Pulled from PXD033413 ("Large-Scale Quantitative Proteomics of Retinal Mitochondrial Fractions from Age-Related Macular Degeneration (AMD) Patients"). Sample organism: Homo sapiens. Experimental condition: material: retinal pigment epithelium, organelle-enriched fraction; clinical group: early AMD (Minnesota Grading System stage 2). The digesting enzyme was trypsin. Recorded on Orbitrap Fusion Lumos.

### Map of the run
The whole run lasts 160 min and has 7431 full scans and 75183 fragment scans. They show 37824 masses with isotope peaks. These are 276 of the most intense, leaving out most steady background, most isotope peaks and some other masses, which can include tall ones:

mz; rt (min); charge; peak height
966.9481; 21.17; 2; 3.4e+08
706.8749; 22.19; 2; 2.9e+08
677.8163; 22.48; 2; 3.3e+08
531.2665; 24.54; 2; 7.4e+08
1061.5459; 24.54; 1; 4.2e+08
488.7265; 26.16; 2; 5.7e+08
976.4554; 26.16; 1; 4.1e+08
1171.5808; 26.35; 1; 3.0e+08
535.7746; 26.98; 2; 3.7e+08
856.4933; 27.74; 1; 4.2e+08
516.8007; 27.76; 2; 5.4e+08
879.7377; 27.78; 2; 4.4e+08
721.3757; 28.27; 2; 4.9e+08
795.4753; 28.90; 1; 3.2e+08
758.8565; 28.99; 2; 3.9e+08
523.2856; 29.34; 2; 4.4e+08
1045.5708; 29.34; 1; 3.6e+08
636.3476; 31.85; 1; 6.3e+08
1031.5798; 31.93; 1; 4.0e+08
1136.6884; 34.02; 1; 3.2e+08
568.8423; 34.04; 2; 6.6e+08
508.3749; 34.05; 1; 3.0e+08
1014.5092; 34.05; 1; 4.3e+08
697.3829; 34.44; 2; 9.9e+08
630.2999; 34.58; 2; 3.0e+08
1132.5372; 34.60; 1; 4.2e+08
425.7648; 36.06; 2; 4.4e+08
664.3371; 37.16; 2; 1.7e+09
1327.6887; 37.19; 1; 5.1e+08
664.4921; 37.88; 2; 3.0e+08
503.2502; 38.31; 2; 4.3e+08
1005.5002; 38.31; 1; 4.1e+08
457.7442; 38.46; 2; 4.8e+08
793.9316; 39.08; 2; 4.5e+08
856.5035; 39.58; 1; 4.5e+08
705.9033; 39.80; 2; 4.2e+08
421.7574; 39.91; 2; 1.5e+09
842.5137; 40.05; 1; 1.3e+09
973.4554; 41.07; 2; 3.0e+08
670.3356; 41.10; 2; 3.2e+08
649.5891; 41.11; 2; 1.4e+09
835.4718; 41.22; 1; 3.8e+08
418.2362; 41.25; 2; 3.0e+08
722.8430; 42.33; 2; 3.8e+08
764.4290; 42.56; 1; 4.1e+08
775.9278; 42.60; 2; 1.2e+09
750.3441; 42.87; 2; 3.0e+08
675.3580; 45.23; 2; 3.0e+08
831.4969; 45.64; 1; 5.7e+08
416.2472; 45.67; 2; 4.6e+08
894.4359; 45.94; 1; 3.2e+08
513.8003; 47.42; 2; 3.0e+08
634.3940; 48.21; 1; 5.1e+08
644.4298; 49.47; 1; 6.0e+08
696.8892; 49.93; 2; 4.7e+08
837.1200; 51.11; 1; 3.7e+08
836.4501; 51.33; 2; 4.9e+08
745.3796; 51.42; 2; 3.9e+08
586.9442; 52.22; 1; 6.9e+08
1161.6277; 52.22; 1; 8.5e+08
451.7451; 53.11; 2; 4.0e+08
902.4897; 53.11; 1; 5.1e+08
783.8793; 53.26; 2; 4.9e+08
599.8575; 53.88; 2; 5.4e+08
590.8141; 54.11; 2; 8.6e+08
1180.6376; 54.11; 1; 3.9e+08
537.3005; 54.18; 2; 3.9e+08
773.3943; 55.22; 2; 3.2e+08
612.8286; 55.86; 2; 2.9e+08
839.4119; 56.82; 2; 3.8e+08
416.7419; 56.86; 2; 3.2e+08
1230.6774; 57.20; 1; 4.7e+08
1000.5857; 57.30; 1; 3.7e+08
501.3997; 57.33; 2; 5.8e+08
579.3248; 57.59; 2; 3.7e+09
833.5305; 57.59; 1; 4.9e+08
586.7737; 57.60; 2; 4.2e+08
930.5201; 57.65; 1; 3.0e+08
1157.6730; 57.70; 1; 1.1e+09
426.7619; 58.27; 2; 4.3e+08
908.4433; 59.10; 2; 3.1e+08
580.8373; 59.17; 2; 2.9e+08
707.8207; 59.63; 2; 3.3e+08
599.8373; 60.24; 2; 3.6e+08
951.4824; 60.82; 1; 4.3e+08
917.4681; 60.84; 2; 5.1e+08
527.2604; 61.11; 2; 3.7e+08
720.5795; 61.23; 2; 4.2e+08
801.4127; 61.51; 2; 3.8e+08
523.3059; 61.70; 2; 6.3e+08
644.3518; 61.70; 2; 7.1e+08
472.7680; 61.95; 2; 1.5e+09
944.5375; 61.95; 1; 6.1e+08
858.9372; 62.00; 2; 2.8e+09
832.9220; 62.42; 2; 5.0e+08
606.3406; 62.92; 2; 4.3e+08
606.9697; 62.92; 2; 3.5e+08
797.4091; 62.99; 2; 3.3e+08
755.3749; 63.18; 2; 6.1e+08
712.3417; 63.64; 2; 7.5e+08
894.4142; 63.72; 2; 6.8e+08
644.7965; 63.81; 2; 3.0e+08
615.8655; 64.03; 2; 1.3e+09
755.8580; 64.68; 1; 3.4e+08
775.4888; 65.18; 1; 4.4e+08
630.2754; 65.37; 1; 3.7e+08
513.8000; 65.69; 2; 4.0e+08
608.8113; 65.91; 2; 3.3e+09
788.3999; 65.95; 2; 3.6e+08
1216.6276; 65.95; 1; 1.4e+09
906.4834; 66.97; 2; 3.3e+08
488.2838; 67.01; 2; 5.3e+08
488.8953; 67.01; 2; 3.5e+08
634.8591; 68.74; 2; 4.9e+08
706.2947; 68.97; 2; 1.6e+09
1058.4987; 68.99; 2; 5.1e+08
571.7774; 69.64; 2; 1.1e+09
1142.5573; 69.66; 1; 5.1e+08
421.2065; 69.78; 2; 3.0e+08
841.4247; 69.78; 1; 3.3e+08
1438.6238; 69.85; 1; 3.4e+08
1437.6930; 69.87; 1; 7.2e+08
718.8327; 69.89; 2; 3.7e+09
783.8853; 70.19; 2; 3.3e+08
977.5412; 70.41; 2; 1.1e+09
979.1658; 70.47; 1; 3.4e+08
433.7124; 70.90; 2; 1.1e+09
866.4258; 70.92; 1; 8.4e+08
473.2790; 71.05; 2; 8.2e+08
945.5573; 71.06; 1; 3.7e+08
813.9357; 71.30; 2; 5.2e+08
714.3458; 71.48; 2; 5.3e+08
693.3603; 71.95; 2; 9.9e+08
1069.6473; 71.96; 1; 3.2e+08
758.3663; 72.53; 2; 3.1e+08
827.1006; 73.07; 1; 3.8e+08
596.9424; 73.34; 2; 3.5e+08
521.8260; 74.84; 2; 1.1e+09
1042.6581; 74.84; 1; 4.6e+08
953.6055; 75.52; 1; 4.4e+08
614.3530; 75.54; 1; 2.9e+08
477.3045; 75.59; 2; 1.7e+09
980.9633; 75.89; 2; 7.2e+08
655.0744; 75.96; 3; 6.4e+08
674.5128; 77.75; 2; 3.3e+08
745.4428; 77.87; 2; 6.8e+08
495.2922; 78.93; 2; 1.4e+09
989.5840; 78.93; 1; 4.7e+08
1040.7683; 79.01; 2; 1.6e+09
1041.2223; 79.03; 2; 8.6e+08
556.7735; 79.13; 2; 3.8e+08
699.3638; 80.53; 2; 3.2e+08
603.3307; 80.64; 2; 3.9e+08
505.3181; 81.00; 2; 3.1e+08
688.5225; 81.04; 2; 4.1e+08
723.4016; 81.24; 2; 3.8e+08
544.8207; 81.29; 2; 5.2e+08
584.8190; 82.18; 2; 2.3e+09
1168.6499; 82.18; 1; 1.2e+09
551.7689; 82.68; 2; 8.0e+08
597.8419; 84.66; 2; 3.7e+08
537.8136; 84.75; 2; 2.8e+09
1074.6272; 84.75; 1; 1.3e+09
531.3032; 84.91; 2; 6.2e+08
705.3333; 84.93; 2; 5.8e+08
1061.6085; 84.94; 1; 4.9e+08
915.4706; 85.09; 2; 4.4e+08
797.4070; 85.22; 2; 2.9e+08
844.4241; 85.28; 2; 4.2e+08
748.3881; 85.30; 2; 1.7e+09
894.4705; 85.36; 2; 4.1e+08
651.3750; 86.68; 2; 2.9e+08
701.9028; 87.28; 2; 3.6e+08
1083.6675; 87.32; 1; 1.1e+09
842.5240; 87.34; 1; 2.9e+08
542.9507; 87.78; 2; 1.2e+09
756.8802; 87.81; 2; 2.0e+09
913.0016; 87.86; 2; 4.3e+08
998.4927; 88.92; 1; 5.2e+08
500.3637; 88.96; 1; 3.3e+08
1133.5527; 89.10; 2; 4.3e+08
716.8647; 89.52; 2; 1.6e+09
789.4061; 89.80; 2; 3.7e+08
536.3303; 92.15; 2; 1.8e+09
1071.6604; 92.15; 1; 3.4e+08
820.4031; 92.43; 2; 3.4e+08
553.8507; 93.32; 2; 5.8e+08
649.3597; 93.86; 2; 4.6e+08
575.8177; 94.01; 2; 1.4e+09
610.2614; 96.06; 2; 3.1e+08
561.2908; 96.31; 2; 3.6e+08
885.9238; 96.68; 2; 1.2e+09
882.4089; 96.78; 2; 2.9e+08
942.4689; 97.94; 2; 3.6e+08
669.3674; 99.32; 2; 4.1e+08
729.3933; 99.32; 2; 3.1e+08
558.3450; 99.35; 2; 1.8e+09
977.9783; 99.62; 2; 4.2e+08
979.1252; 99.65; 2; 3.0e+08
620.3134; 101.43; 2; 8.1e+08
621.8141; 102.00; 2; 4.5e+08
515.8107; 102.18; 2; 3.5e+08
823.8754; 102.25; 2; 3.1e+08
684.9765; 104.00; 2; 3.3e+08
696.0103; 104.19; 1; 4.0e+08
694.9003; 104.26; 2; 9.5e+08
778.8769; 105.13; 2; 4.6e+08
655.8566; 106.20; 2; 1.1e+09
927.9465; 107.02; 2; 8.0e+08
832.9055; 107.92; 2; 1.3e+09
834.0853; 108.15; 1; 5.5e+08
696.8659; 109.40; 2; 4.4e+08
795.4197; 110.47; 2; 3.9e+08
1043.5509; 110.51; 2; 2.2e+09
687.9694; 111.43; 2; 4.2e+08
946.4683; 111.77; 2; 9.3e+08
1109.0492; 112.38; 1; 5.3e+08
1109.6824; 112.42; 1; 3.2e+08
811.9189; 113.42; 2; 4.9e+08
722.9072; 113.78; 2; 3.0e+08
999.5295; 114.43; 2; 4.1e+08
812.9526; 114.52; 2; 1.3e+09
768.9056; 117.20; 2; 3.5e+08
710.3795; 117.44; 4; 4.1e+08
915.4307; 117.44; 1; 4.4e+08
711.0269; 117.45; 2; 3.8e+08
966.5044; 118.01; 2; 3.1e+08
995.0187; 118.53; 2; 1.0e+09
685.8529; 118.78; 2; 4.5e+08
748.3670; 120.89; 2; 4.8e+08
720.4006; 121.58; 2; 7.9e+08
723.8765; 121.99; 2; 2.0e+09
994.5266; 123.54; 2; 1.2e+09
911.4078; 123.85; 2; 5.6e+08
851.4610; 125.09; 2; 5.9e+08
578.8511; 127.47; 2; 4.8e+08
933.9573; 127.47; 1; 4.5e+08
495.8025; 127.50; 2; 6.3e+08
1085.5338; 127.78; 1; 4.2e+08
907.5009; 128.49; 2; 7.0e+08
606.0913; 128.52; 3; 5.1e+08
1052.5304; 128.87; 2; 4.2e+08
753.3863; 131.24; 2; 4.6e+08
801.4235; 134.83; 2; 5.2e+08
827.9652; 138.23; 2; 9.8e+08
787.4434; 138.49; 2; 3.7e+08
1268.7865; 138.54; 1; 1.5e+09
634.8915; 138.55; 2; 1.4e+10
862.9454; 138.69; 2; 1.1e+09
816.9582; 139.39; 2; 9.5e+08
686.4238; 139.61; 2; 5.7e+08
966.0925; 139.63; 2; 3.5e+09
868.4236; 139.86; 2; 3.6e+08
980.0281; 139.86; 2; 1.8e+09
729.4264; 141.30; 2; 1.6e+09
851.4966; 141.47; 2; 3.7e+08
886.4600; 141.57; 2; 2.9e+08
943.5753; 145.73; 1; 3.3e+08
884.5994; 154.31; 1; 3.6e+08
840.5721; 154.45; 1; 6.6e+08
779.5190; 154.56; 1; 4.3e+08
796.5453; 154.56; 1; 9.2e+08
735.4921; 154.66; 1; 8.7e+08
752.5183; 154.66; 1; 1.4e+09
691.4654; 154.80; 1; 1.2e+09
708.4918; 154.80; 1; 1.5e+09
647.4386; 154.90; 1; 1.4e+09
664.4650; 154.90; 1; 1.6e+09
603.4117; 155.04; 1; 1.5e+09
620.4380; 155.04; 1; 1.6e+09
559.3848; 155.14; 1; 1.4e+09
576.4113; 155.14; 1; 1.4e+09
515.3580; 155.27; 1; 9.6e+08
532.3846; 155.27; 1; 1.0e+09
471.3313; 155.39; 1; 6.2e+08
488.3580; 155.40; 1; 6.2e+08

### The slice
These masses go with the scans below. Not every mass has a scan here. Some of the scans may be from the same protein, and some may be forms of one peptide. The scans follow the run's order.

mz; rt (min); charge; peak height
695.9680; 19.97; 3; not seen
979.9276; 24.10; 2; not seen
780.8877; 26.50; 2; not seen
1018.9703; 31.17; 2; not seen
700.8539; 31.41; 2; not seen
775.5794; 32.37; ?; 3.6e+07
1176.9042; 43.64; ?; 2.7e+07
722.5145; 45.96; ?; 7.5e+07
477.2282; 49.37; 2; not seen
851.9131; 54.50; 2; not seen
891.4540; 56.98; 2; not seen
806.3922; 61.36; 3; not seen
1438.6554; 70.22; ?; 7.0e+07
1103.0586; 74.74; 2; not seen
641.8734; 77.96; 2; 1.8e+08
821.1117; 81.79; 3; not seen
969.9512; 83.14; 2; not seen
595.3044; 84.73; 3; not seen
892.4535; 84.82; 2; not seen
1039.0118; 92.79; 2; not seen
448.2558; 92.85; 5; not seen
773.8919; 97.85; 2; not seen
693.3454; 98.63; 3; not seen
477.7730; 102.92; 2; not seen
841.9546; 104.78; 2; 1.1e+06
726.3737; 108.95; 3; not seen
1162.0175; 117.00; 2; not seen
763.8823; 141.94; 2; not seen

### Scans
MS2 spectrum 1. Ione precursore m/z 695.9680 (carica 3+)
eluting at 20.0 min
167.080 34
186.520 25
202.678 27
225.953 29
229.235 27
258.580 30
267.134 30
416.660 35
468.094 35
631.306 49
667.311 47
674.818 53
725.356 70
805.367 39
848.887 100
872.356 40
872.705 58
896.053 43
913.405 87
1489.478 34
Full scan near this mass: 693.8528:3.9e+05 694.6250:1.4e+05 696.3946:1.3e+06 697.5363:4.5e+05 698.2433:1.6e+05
Proposed peptide: EMESC(+57.02)TSAAERDGSGTNKR
Chance of being right: 90%
Source protein: Proline dehydrogenase 1, mitochondrial (PRODH, O43272)
Annotation: 848.887 -> y16(2+), 913.405 -> y17(2+), 725.356 -> y14(2+), 631.306 -> y12(2+), 805.367 -> y15(2+)

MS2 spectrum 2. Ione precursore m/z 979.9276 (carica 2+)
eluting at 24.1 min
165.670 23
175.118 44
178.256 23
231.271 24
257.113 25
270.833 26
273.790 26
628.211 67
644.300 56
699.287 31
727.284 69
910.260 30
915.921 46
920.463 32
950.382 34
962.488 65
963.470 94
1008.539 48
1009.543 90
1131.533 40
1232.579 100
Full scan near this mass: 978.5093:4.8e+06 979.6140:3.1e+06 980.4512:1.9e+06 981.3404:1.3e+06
Proposed peptide: GDGTC(+57.02)HVTTASLDGESSHK
Chance of being right: 60%
Source protein: Phospholipid-transporting ATPase IH (ATP11A, P98196), if the peptide is right
Annotation: 1232.579 -> y12, 727.284 -> b7, 628.211 -> b6, 644.300 -> y6, 1131.533 -> y11, 699.287 -> a7

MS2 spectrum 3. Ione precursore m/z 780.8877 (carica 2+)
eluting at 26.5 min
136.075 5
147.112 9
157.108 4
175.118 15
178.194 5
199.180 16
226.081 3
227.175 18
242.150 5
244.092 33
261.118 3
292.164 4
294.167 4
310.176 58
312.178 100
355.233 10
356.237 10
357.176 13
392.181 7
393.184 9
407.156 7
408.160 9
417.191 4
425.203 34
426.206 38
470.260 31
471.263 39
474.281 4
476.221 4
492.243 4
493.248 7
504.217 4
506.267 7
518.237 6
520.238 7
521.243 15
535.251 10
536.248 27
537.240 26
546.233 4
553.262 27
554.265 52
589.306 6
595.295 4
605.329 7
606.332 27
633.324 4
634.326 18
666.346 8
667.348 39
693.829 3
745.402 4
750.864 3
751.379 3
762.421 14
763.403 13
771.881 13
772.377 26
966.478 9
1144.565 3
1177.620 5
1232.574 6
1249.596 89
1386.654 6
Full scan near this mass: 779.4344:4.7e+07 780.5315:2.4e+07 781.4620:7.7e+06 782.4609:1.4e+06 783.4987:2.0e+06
Proposed peptide: RMEELGLHPADHR
Chance of being right: 90%
Source protein: Proline dehydrogenase 1, mitochondrial (PRODH, O43272)
Annotation: 312.178 -> y2, 1249.596 -> b11, 772.377 -> p-NH3(2+), 175.118 -> y1, 771.881 -> p-H2O(2+), 966.478 -> b8, 1386.654 -> b12, 1232.574 -> b11-NH3, 518.237 -> a4, 546.233 -> b4, 595.295 -> y5, 417.191 -> b3, 157.108 -> y1-H2O, 294.167 -> y2-H2O, 693.829 -> b12(2+)

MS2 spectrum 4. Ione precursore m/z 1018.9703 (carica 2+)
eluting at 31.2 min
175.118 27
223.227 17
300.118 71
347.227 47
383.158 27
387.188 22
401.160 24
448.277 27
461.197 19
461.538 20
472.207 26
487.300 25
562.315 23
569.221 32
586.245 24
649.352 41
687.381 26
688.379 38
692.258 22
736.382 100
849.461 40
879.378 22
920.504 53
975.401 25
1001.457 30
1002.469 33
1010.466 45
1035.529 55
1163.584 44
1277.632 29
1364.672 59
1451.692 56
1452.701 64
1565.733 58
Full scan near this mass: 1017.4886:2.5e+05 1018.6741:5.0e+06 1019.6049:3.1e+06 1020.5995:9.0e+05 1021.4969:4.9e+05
Proposed peptide: PSDTANSSNQDALSSNTSLK
Chance of being right: 98%
Source protein: ER membrane protein complex subunit 5 (MMGT1, Q8N4V1)
Annotation: 736.382 -> y7, 300.118 -> b3, 1452.701 -> y14 isotope, 1364.672 -> y13, 1565.733 -> y15, 1451.692 -> y14, 1035.529 -> y10, 920.504 -> y9, 347.227 -> y3, 1010.466 -> p-NH3(2+), 1163.584 -> y11, 649.352 -> y6, 849.461 -> y8, 569.221 -> b6-NH3, 1277.632 -> y12, 448.277 -> y4, 383.158 -> b4-H2O, 472.207 -> b5, 401.160 -> b4, 586.245 -> b6, 562.315 -> y5, 387.188 -> int. DALS

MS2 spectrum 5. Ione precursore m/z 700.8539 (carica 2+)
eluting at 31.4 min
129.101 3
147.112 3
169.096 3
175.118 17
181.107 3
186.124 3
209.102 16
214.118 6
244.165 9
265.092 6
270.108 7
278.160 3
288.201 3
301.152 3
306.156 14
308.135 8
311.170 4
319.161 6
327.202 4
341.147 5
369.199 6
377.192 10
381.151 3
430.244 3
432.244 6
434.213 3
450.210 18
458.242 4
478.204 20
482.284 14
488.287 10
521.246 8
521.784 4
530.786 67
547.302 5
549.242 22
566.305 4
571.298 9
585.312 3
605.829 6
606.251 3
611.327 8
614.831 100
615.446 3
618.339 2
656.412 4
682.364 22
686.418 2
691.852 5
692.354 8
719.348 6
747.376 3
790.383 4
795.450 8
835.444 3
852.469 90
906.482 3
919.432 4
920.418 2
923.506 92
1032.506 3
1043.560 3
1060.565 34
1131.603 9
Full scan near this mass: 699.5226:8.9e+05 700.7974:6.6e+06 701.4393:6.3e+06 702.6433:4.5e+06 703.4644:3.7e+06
Proposed peptide: GDPAHAGLAELGHR
Chance of being right: 99%
Source protein: Pre-B-cell leukemia transcription factor-interacting protein 1 (PBXIP1, Q96AQ6)
Annotation: 614.831 -> y12(2+), 923.506 -> y9, 852.469 -> y8, 530.786 -> y10(2+), 1060.565 -> y10, 549.242 -> b6, 682.364 -> y6, 478.204 -> b5, 450.210 -> a5, 175.118 -> y1, 209.102 -> int. AH, 306.156 -> int. PAH, 482.284 -> y4, 377.192 -> int. PAHA, 1131.603 -> y11, 521.246 -> a6, 795.450 -> y7, 611.327 -> y5, 692.354 -> p-H2O(2+) isotope, 270.108 -> b3, 605.829 -> y12-H2O(2+), 719.348 -> b8, 369.199 -> y3, 341.147 -> b4, 547.302 -> int. PAHAGL, 691.852 -> p-H2O(2+), 521.784 -> y10-H2O(2+), 919.432 -> b10, 566.305 -> y11(2+), 790.383 -> b9, 906.482 -> y9-NH3, 835.444 -> y8-NH3, 169.096 -> int. PA, 1032.506 -> b11, 434.213 -> int. PAHAG, 181.107 -> int. AH-CO

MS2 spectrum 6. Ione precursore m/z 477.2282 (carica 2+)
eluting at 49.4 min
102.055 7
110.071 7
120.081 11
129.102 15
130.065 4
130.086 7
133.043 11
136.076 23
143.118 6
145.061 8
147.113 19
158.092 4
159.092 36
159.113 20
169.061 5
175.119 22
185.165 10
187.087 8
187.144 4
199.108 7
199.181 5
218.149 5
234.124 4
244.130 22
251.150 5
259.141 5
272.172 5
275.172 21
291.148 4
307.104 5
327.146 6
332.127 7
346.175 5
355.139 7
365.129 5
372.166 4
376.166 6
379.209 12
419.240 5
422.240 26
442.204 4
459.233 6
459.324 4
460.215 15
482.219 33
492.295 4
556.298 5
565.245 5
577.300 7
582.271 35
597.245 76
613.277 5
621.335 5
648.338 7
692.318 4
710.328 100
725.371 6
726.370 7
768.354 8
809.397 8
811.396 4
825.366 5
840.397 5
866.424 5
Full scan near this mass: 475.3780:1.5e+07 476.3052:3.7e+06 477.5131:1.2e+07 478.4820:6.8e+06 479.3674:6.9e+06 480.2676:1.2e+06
Proposed peptide: SGVIDC(+57.02)FR
Chance of being right: 99%
Source protein: Electrogenic aspartate/glutamate antiporter SLC25A13, mitochondrial (SLC25A13, Q9UJS0) (or a close relative)
Annotation: 710.328 -> y5, 597.245 -> y4, 482.219 -> y3, 175.119 -> y1, 244.130 -> b3, 120.081 -> imm(F), 133.043 -> imm(C(cam)), 809.397 -> y6, 145.061 -> b2, 866.424 -> y7, 692.318 -> y5-H2O, 158.092 -> y1-NH3

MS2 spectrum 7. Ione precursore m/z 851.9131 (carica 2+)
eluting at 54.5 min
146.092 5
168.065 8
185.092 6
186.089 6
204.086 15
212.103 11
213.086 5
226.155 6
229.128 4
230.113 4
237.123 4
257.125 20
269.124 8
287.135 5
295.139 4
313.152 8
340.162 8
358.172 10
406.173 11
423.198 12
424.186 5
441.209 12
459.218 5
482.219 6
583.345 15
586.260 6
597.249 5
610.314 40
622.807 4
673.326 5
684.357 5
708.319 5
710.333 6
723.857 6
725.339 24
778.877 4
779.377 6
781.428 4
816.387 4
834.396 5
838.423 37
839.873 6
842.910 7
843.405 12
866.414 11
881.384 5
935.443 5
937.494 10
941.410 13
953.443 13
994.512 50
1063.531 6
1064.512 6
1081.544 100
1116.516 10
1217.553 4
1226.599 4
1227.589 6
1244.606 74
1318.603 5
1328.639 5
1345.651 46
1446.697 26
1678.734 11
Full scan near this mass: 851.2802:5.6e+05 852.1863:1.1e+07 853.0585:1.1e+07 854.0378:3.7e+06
Proposed peptide: AGQTTYSGVIDC(+57.02)FRK
Chance of being right: 99%
Source protein: Electrogenic aspartate/glutamate antiporter SLC25A13, mitochondrial (SLC25A13, Q9UJS0) (or a close relative)
Annotation: 1081.544 -> y9, 1244.606 -> y10, 994.512 -> y8, 1345.651 -> y11, 610.314 -> y4, 838.423 -> y6, 1446.697 -> y12, 725.339 -> y5, 257.125 -> b3, 441.209 -> b5-H2O, 843.405 -> p-NH3(2+), 212.103 -> int. QT-H2O, 937.494 -> y7, 358.172 -> b4, 340.162 -> b4-H2O, 269.124 -> int. GQT-H2O, 842.910 -> p-H2O(2+), 779.377 -> y13-NH3(2+), 723.857 -> y12(2+), 1063.531 -> y9-H2O, 1227.589 -> y10-NH3, 186.089 -> int. GQ, 1064.512 -> y9-NH3, 708.319 -> y5-NH3, 1328.639 -> y11-NH3, 673.326 -> y11(2+), 459.218 -> b5, 287.135 -> int. GQT, 230.113 -> int. QT, 1226.599 -> y10-H2O, 778.877 -> y13-H2O(2+), 229.128 -> a3, 816.387 -> y14(2+), 622.807 -> y10(2+)

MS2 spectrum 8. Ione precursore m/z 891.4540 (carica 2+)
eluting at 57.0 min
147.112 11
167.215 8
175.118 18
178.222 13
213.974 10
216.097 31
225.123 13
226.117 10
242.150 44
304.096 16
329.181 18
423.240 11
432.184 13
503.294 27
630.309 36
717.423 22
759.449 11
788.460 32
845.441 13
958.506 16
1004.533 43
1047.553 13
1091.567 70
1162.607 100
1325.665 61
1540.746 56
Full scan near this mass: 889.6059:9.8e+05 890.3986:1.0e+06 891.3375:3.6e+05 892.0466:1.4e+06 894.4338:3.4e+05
Proposed peptide: LQSQYASSEATISQLR
Chance of being right: 99%
Source protein: Early endosome antigen 1 (EEA1, Q15075)
Annotation: 1162.607 -> y11, 1091.567 -> y10, 1325.665 -> y12, 1540.746 -> y14, 242.150 -> b2, 1004.533 -> y9, 788.460 -> y7, 216.097 -> int. QS, 503.294 -> y4, 717.423 -> y6, 329.181 -> b3, 175.118 -> y1, 225.123 -> b2-NH3

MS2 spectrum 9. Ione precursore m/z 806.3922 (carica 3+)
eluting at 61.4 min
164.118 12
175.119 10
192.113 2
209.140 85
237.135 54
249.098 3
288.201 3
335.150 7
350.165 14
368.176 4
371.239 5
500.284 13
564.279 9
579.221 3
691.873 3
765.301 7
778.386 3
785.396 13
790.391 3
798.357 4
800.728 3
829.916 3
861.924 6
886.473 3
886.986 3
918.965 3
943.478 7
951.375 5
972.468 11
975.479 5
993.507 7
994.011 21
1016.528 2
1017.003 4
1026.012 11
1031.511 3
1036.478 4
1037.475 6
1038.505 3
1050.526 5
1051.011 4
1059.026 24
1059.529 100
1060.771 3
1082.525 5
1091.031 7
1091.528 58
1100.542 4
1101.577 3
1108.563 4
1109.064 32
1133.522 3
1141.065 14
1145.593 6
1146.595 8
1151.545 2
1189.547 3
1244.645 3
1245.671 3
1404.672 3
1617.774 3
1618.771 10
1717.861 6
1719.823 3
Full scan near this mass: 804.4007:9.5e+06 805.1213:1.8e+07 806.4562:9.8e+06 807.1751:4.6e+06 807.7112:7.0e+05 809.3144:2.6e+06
Proposed peptide: unassigned

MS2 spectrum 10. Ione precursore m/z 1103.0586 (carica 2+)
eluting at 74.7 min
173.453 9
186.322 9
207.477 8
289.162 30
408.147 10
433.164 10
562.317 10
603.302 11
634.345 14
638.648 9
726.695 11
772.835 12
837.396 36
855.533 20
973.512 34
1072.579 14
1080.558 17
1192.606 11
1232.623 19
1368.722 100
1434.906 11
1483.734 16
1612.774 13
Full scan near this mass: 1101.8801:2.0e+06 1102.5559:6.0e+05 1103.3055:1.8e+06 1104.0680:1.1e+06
Proposed peptide: KTVTYEDPQAVGGLASALDNR
Chance of being right: 90%
Source protein: TOM1-like protein 2 (TOM1L2, Q6ZVM7)
Annotation: 1368.722 -> y14, 837.396 -> b7, 973.512 -> y10, 289.162 -> y2, 1232.623 -> b11, 1483.734 -> y15, 1072.579 -> y11, 1612.774 -> y16

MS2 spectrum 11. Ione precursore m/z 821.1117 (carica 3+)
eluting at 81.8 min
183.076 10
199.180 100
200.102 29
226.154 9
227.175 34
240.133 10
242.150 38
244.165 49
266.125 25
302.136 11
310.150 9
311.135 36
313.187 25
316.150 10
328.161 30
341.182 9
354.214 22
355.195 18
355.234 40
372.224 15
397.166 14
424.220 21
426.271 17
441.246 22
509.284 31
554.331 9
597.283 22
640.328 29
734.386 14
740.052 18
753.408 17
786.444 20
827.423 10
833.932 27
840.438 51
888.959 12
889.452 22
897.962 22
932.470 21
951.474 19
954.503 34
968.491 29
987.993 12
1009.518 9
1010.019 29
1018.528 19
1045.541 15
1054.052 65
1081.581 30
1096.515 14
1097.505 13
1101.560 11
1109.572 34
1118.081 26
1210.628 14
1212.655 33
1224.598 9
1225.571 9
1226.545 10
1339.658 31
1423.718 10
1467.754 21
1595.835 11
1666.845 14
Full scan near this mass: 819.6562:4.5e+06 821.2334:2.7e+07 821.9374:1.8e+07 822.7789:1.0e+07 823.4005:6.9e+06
Proposed peptide: LLQAQLQAQKEELQSLMHQPK
Chance of being right: 99%
Source protein: Pre-B-cell leukemia transcription factor-interacting protein 1 (PBXIP1, Q96AQ6)
Annotation: 199.180 -> a2, 1054.052 -> y18(2+), 840.438 -> y7, 244.165 -> y2, 355.234 -> b3, 242.150 -> int. LQ, 227.175 -> b2, 954.503 -> y16(2+), 1109.572 -> b19(2+), 509.284 -> y4, 1339.658 -> y11, 328.161 -> int. QAQ, 1081.581 -> y9, 200.102 -> int. QA, 1010.019 -> y17-NH3(2+), 640.328 -> y5, 968.491 -> y8, 833.932 -> y14(2+), 1118.081 -> y19(2+), 313.187 -> int. LQA, 266.125 -> int. HQ, 441.246 -> int. LQAQ, 354.214 -> y3-H2O, 897.962 -> y15(2+), 889.452 -> y15-NH3(2+), 1467.754 -> y12, 951.474 -> y8-NH3, 1018.528 -> y17(2+), 355.195 -> y3-NH3, 426.271 -> b4, 753.408 -> y6, 372.224 -> y3, 1045.541 -> b18(2+), 397.166 -> int. MHQ, 1666.845 -> y14, 734.386 -> y12(2+), 1210.628 -> y10, 888.959 -> y15-H2O(2+), 1595.835 -> y13, 226.154 -> y2-H2O, 1009.518 -> y17-H2O(2+), 554.331 -> b5

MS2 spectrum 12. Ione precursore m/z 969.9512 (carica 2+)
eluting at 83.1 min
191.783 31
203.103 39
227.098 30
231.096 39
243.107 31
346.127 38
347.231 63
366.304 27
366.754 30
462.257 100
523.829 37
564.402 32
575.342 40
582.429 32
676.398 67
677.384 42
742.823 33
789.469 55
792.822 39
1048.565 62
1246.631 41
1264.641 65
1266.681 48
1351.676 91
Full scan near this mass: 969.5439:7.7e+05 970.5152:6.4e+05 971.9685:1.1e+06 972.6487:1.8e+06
Proposed peptide: TEDNQSSEMQLTIDSLK
Chance of being right: 99%
Source protein: Soluble lamin-associated protein of 75 kDa (FAM169A, Q9Y6X4)
Annotation: 462.257 -> y4, 1351.676 -> y12, 676.398 -> y6, 1264.641 -> y11, 347.231 -> y3, 1048.565 -> y9, 789.469 -> y7, 1246.631 -> y11-H2O, 575.342 -> y5, 203.103 -> a2, 231.096 -> b2, 346.127 -> b3, 243.107 -> int. NQ

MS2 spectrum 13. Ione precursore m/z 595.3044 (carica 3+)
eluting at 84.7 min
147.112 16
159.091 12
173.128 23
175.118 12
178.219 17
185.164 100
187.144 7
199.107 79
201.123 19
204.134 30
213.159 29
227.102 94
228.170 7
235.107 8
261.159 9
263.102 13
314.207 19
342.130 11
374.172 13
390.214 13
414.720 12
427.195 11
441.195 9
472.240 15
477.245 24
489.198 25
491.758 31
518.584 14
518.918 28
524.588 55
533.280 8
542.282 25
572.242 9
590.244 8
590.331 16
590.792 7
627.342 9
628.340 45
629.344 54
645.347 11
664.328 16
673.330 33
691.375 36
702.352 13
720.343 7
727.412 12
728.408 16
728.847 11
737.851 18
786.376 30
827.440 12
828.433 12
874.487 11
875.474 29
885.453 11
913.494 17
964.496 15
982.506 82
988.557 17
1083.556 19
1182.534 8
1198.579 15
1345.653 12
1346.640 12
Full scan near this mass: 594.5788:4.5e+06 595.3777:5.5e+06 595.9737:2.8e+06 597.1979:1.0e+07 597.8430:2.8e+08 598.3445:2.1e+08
Proposed peptide: VLPEFDTPGHTLSWGK
Chance of being right: 99%
Source protein: Beta-hexosaminidase subunit beta (HEXB, P07686)
Annotation: 185.164 -> a2, 227.102 -> int. PE, 982.506 -> y9, 199.107 -> int. TP, 524.588 -> y14(3+), 691.375 -> y6, 673.330 -> y12(2+), 491.758 -> y9(2+), 204.134 -> y2, 786.376 -> y14(2+), 213.159 -> b2, 489.198 -> int. PEFD, 542.282 -> y10(2+), 477.245 -> y4, 173.128 -> int. LS-CO, 201.123 -> int. LS, 1083.556 -> y10, 737.851 -> y13(2+), 147.112 -> y1, 664.328 -> y12-H2O(2+), 590.331 -> y5, 964.496 -> y9-H2O, 1198.579 -> y11, 390.214 -> y3, 374.172 -> int. PEF, 263.102 -> int. FD, 828.433 -> y7, 414.720 -> y7(2+), 1345.653 -> y12, 159.091 -> imm(W), 728.847 -> y13-H2O(2+), 885.453 -> y8, 590.244 -> int. PEFDT, 235.107 -> int. FD-CO, 533.280 -> y10-H2O(2+), 590.792 -> y11-H2O(2+)

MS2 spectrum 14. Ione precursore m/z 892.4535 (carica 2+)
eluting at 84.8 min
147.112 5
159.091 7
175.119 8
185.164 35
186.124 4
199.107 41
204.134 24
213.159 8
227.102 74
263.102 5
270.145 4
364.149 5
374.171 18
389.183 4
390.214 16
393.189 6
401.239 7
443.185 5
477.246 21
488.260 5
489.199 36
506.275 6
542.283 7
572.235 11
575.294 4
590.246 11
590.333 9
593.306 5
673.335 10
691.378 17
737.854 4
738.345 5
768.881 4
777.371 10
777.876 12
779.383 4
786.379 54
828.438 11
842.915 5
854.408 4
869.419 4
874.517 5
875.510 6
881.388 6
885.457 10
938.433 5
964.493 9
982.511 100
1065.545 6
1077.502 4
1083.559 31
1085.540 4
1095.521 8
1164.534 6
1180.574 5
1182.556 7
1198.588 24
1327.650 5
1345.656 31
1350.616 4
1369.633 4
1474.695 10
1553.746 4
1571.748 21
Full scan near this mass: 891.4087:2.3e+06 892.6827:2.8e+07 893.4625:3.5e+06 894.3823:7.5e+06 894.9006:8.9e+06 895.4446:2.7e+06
Same neutral mass as scan 13, at another charge and at about the same time. Recurring here: scan 13's y9, y10, y10(2+), y11, y12, y12(2+), y13(2+) and y14(2+).
Proposed peptide: VLPEFDTPGHTLSWGK
Chance of being right: 99%
Source protein: Beta-hexosaminidase subunit beta (HEXB, P07686)
Annotation: 982.511 -> y9, 227.102 -> int. PE, 786.379 -> y14(2+), 199.107 -> int. TP, 489.199 -> int. PEFD, 185.164 -> a2, 1345.656 -> y12, 1083.559 -> y10, 204.134 -> y2, 1198.588 -> y11, 1571.748 -> y14, 477.246 -> y4, 374.171 -> int. PEF, 691.378 -> y6, 390.214 -> y3, 777.876 -> y14-H2O(2+) isotope, 828.438 -> y7, 590.246 -> int. PEFDT, 777.371 -> y14-H2O(2+), 885.457 -> y8, 673.335 -> y12(2+), 1474.695 -> y13, 590.333 -> y5, 964.493 -> y9-H2O, 213.159 -> b2, 159.091 -> imm(W), 542.283 -> y10(2+), 1065.545 -> y10-H2O, 506.275 -> int. PGHTL, 393.189 -> int. TPGH, 147.112 -> y1, 263.102 -> int. FD, 1180.574 -> y11-H2O, 842.915 -> y15(2+), 1327.650 -> y12-H2O, 593.306 -> int. PGHTLS, 364.149 -> int. FDT, 737.854 -> y13(2+), 1553.746 -> y14-H2O, 186.124 -> y2-H2O

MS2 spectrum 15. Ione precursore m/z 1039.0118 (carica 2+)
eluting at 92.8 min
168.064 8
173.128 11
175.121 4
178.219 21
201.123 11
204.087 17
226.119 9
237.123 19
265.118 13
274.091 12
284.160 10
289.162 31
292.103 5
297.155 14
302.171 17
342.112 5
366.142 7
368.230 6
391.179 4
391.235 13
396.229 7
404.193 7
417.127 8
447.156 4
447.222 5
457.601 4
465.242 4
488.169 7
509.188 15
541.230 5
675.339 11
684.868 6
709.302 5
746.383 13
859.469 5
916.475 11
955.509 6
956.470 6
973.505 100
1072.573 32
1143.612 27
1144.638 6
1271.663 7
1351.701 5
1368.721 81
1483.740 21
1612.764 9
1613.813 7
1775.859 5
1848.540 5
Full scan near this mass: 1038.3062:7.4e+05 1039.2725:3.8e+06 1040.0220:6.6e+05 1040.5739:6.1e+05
Relative to scan 10, the neutral mass is about 128.09 Da lighter. The peaks in common include that scan's y2, y10, y11, y14, y15 and y16. Shifted by that mass: that scan's b7 to 709.302 (b6 here).
Proposed peptide: TVTYEDPQAVGGLASALDNR
Chance of being right: 99%
Source protein: TOM1-like protein 2 (TOM1L2, Q6ZVM7)
Annotation: 973.505 -> y10, 1368.721 -> y14, 1072.573 -> y11, 289.162 -> y2, 1143.612 -> y12, 1483.740 -> y15, 237.123 -> int. TY-CO, 302.171 -> b3, 509.188 -> int. TYED, 297.155 -> int. PQA, 265.118 -> int. TY, 746.383 -> y7, 916.475 -> y9, 201.123 -> b2, 675.339 -> y6, 173.128 -> a2, 284.160 -> b3-H2O, 226.119 -> int. PQ, 1612.764 -> y16, 1271.663 -> y13, 404.193 -> y3, 684.868 -> y14(2+), 956.470 -> y10-NH3, 955.509 -> y10-H2O, 709.302 -> b6, 1351.701 -> y14-NH3, 447.222 -> b4-H2O, 859.469 -> y8, 1775.859 -> y17, 175.121 -> y1, 465.242 -> b4

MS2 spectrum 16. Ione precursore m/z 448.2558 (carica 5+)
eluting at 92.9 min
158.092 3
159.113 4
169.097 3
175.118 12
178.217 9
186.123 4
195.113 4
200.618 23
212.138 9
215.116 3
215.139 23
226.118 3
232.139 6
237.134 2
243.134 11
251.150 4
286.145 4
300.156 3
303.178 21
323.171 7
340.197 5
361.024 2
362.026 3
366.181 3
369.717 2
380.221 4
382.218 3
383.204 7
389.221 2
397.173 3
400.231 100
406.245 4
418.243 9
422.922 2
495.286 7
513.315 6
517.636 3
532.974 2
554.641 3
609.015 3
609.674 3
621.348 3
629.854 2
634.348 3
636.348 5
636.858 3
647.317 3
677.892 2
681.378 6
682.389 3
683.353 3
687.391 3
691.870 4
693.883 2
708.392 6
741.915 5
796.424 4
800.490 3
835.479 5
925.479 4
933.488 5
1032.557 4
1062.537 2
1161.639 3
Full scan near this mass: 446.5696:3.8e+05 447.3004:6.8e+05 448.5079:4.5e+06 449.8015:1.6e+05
Proposed peptide: VGTVLGQRFLLPAENNKPQR
Chance of being right: 60%
Source protein: Mitochondrial mRNA pseudouridine synthase RPUSD3 (RPUSD3, Q6P087), if the peptide is right
Annotation: 400.231 -> y3, 200.618 -> y3(2+), 303.178 -> y2, 175.118 -> y1, 383.204 -> y3-NH3, 340.197 -> int. NKP, 406.245 -> b8(2+), 226.118 -> int. PQ, 382.218 -> y3-H2O, 169.097 -> int. PA, 158.092 -> y1-NH3

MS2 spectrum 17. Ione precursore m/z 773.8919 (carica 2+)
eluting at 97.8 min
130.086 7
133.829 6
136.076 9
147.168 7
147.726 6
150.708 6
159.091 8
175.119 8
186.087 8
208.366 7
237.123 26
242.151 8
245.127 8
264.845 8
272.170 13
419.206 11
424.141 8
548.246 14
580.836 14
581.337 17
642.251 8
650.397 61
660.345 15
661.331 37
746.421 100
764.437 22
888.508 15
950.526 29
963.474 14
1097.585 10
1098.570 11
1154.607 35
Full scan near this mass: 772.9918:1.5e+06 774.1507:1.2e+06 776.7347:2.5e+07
Proposed peptide: TYQGFWNPPLAPR
Chance of being right: 99%
Source protein: Receptor-type tyrosine-protein phosphatase kappa (PTPRK, Q15262)
Annotation: 650.397 -> y6, 1154.607 -> y10, 950.526 -> y8, 237.123 -> a2, 764.437 -> y7, 272.170 -> y2, 1097.585 -> y9, 136.076 -> imm(Y), 159.091 -> imm(W), 175.119 -> y1

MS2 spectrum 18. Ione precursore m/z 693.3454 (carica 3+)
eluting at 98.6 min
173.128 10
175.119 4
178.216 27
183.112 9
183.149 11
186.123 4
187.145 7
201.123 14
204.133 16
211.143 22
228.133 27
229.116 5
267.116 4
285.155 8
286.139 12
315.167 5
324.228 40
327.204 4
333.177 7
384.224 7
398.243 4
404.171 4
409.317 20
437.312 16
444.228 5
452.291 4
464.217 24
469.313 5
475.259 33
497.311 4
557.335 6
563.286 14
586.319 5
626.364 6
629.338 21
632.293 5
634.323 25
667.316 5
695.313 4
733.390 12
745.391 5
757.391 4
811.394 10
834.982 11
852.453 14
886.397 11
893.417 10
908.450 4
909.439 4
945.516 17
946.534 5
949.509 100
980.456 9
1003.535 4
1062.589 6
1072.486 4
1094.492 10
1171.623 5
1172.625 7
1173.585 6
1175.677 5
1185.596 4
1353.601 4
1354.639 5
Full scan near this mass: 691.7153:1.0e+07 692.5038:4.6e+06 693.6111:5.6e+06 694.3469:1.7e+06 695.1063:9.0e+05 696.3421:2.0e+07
Proposed peptide: GAVVGIDLGTTNSC(+57.02)VAVMEGK
Chance of being right: 99%
Source protein: Stress-70 protein, mitochondrial (HSPA9, P38646)
Annotation: 228.133 -> b3, 634.323 -> y6, 464.217 -> y4, 204.133 -> y2, 563.286 -> y5, 733.390 -> y7, 286.139 -> int. GID, 1094.492 -> y10, 893.417 -> y8, 980.456 -> y9, 384.224 -> b5, 333.177 -> y3, 469.313 -> a6, 315.167 -> y3-H2O, 186.123 -> y2-H2O, 1353.601 -> y13, 497.311 -> b6, 1185.596 -> b13, 327.204 -> b4

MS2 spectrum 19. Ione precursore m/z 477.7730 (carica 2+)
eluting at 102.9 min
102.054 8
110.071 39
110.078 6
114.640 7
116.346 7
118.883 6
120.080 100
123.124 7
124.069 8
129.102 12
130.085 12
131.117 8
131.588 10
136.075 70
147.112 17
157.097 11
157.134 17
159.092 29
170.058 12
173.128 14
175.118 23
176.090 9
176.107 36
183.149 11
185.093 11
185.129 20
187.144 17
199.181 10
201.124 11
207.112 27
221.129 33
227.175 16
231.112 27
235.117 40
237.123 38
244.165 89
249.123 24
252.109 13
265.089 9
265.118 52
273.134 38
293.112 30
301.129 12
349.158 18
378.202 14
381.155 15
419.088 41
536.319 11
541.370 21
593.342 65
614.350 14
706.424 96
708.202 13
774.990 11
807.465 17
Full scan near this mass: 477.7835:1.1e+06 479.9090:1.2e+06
Proposed peptide: FTLGTFLR
Chance of being right: 99%
Source protein: Sphingosine kinase 1 (SPHK1, Q9NYA1)
Annotation: 120.080 -> imm(F), 706.424 -> y6, 593.342 -> y5, 221.129 -> a2, 231.112 -> b2-H2O, 249.123 -> b2, 175.118 -> y1, 807.465 -> y7, 536.319 -> y4

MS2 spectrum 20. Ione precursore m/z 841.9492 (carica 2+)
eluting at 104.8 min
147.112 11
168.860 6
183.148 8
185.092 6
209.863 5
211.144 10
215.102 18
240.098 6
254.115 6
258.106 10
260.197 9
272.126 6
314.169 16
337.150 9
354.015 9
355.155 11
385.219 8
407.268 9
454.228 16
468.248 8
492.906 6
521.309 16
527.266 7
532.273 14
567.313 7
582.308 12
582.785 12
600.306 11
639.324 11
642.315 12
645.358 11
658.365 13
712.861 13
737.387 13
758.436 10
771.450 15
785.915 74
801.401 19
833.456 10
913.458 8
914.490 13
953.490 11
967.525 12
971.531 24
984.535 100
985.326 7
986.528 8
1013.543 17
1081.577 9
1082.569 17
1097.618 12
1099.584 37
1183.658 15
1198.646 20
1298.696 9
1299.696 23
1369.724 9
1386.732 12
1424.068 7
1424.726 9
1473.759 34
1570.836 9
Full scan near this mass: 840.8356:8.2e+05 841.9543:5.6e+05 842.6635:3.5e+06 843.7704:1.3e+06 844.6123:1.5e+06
Proposed peptide: VDVANSLPELLEQQK
Chance of being right: 99%
Source protein: Nesprin-2 (SYNE2, Q8WXH0)
Annotation: 984.535 -> y8, 215.102 -> b2, 314.169 -> b3, 532.273 -> y4, 582.308 -> int. PELLE, 1097.618 -> y9, 147.112 -> y1, 645.358 -> y5, 758.436 -> y6, 1298.696 -> y11, 1369.724 -> y12, 385.219 -> y3-H2O
Likely interfering peptide: IPSSTVQEALHNFLK/2 at m/z 842.45, with 211.144 -> b2, 260.197 -> y2, 521.309 -> y4, 658.365 -> y5, 771.450 -> y6, 913.458 -> b9, 971.531 -> y8, 1099.584 -> y9, 1299.696 -> y11, 1386.732 -> y12, 1473.759 -> y13

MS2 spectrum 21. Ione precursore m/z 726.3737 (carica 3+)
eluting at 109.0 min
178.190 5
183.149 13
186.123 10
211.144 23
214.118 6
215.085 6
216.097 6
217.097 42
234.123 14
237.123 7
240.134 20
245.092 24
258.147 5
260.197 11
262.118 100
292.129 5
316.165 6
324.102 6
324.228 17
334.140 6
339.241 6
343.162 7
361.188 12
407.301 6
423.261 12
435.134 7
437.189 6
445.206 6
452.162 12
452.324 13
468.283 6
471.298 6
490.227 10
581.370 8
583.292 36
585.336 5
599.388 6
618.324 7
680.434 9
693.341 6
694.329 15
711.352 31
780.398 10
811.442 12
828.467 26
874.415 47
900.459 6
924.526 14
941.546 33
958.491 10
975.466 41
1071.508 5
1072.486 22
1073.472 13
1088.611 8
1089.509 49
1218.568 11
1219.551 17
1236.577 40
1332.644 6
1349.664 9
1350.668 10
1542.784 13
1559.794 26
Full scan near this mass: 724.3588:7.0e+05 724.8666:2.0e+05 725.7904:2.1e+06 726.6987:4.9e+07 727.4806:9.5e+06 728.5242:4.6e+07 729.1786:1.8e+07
Proposed peptide: FNVEKPLIFNTYQC(+57.02)YLK
Chance of being right: 99%
Source protein: Proline dehydrogenase 1, mitochondrial (PRODH, O43272)
Annotation: 262.118 -> b2, 1089.509 -> y8, 874.415 -> y6, 975.466 -> y7, 1236.577 -> y9, 583.292 -> y4, 941.546 -> b8, 711.352 -> y5, 828.467 -> b7, 1559.794 -> y12, 245.092 -> b2-NH3, 211.144 -> int. PL, 1072.486 -> y8-NH3, 240.134 -> int. EK-H2O, 324.228 -> int. PLI, 1219.551 -> y9-NH3, 694.329 -> y5-NH3, 924.526 -> b8-NH3, 234.123 -> a2, 452.324 -> int. KPLI, 183.149 -> int. PL-CO, 1542.784 -> y12-NH3, 361.188 -> b3, 811.442 -> b7-NH3, 423.261 -> y3, 452.162 -> int. YQC(+57.02), 260.197 -> y2, 1218.568 -> y9-H2O, 1350.668 -> y10 isotope, 780.398 -> y12(2+), 490.227 -> b4, 186.123 -> int. NV-CO, 958.491 -> y15(2+), 1349.664 -> y10, 1088.611 -> b9, 618.324 -> b5, 343.162 -> int. NVE, 339.241 -> int. KPL, 1332.644 -> y10-NH3, 471.298 -> int. PLIF, 437.189 -> int. C(+57.02)YL, 214.118 -> int. NV, 216.097 -> int. NT, 324.102 -> int. C(+57.02)Y, 900.459 -> y14-NH3(2+), 468.283 -> int. EKPL, 292.129 -> int. YQ, 258.147 -> int. EK, 1071.508 -> y8-H2O, 585.336 -> int. PLIFN

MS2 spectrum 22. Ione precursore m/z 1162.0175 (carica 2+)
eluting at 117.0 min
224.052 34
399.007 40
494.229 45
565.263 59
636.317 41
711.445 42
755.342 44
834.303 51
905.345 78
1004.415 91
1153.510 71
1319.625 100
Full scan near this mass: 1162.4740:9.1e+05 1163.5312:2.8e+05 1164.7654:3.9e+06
Proposed peptide: C(+57.02)FFHQ(-17.03)MAVEQGQAGLAAMDTK
Chance of being right: 35%
Source protein: Proline dehydrogenase 1, mitochondrial (PRODH, O43272), if the peptide is right
Annotation: 1319.625 -> y13, 1004.415 -> b8, 905.345 -> b7, 1153.510 -> p-NH3(2+), 565.263 -> y5, 834.303 -> b6, 494.229 -> y4

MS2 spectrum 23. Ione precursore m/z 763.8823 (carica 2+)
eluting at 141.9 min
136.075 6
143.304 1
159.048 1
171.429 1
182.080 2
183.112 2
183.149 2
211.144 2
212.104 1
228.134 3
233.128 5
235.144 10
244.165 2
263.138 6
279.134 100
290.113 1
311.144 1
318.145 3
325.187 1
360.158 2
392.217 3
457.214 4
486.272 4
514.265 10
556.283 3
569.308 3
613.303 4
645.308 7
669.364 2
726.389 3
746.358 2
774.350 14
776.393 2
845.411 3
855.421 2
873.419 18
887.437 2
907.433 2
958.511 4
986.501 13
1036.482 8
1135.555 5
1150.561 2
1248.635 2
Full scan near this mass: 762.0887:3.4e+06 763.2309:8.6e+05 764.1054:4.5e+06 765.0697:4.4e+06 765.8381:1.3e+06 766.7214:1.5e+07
Proposed peptide: YVPYGPVMEVLPY
Chance of being right: 99%
Source protein: Proline dehydrogenase 1, mitochondrial (PRODH, O43272)
Annotation: 279.134 -> y2, 986.501 -> y9-H2O, 514.265 -> int. PYGPV, 235.144 -> a2, 1036.482 -> b9, 645.308 -> int. PYGPVM, 263.138 -> b2, 136.075 -> imm(Y), 1135.555 -> b10, 318.145 -> int. PYG, 392.217 -> y3, 182.080 -> y1, 776.393 -> b7, 669.364 -> int. PVMEVL, 211.144 -> int. LP, 1248.635 -> b11, 907.433 -> b8, 360.158 -> int. VME, 183.149 -> int. LP-CO

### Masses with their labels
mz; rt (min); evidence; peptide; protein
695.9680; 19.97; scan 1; EMESC(+57.02)TSAAERDGSGTNKR; PRODH
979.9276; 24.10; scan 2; GDGTC(+57.02)HVTTASLDGESSHK (uncertain); ATP11A, if the peptide is right
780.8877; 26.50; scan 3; RMEELGLHPADHR; PRODH
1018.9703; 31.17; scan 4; PSDTANSSNQDALSSNTSLK; MMGT1
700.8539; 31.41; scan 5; GDPAHAGLAELGHR; PBXIP1
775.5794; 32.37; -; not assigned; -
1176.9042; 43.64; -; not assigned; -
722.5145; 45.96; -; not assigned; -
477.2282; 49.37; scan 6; SGVIDC(+57.02)FR; SLC25A13 (or a close relative)
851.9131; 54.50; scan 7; AGQTTYSGVIDC(+57.02)FRK; SLC25A13 (or a close relative)
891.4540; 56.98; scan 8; LQSQYASSEATISQLR; EEA1
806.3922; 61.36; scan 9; not assigned; -
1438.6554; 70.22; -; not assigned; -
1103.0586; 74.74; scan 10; KTVTYEDPQAVGGLASALDNR; TOM1L2
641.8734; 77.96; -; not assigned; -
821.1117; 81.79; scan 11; LLQAQLQAQKEELQSLMHQPK; PBXIP1
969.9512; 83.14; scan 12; TEDNQSSEMQLTIDSLK; FAM169A
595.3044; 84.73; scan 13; VLPEFDTPGHTLSWGK; HEXB
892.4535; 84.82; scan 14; VLPEFDTPGHTLSWGK; HEXB
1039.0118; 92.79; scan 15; TVTYEDPQAVGGLASALDNR; TOM1L2
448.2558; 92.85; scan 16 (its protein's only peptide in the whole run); VGTVLGQRFLLPAENNKPQR (uncertain); RPUSD3, if the peptide is right (rests on one peptide)
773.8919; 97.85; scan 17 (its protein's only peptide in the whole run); TYQGFWNPPLAPR; PTPRK (rests on one peptide)
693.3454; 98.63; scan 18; GAVVGIDLGTTNSC(+57.02)VAVMEGK; HSPA9
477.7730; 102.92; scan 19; FTLGTFLR; SPHK1
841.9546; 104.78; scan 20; VDVANSLPELLEQQK; SYNE2
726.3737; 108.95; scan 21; FNVEKPLIFNTYQC(+57.02)YLK; PRODH
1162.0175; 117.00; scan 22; C(+57.02)FFHQ(-17.03)MAVEQGQAGLAAMDTK (only a guess); PRODH, if the peptide is right
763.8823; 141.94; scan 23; YVPYGPVMEVLPY; PRODH

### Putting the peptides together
- Scans 1, 3, 21 and 23: 4 peptides of Proline dehydrogenase 1, mitochondrial (PRODH, O43272). These scans cover residues 159-177, 401-417, 509-521 and 548-560 of its 600 residues. Scan 22 may belong here too.
- Scans 5 and 11: 2 peptides of Pre-B-cell leukemia transcription factor-interacting protein 1 (PBXIP1, Q96AQ6). These scans cover residues 284-304 and 422-435 of its 731 residues.
- Scans 6 and 7: 2 peptides of Electrogenic aspartate/glutamate antiporter SLC25A13, mitochondrial (SLC25A13, Q9UJS0). These scans cover residues 554-568 of its 675 residues. Each could also come from a close relative.
- Scans 10 and 15: 2 peptides of TOM1-like protein 2 (TOM1L2, Q6ZVM7). These scans cover residues 400-420 of its 507 residues.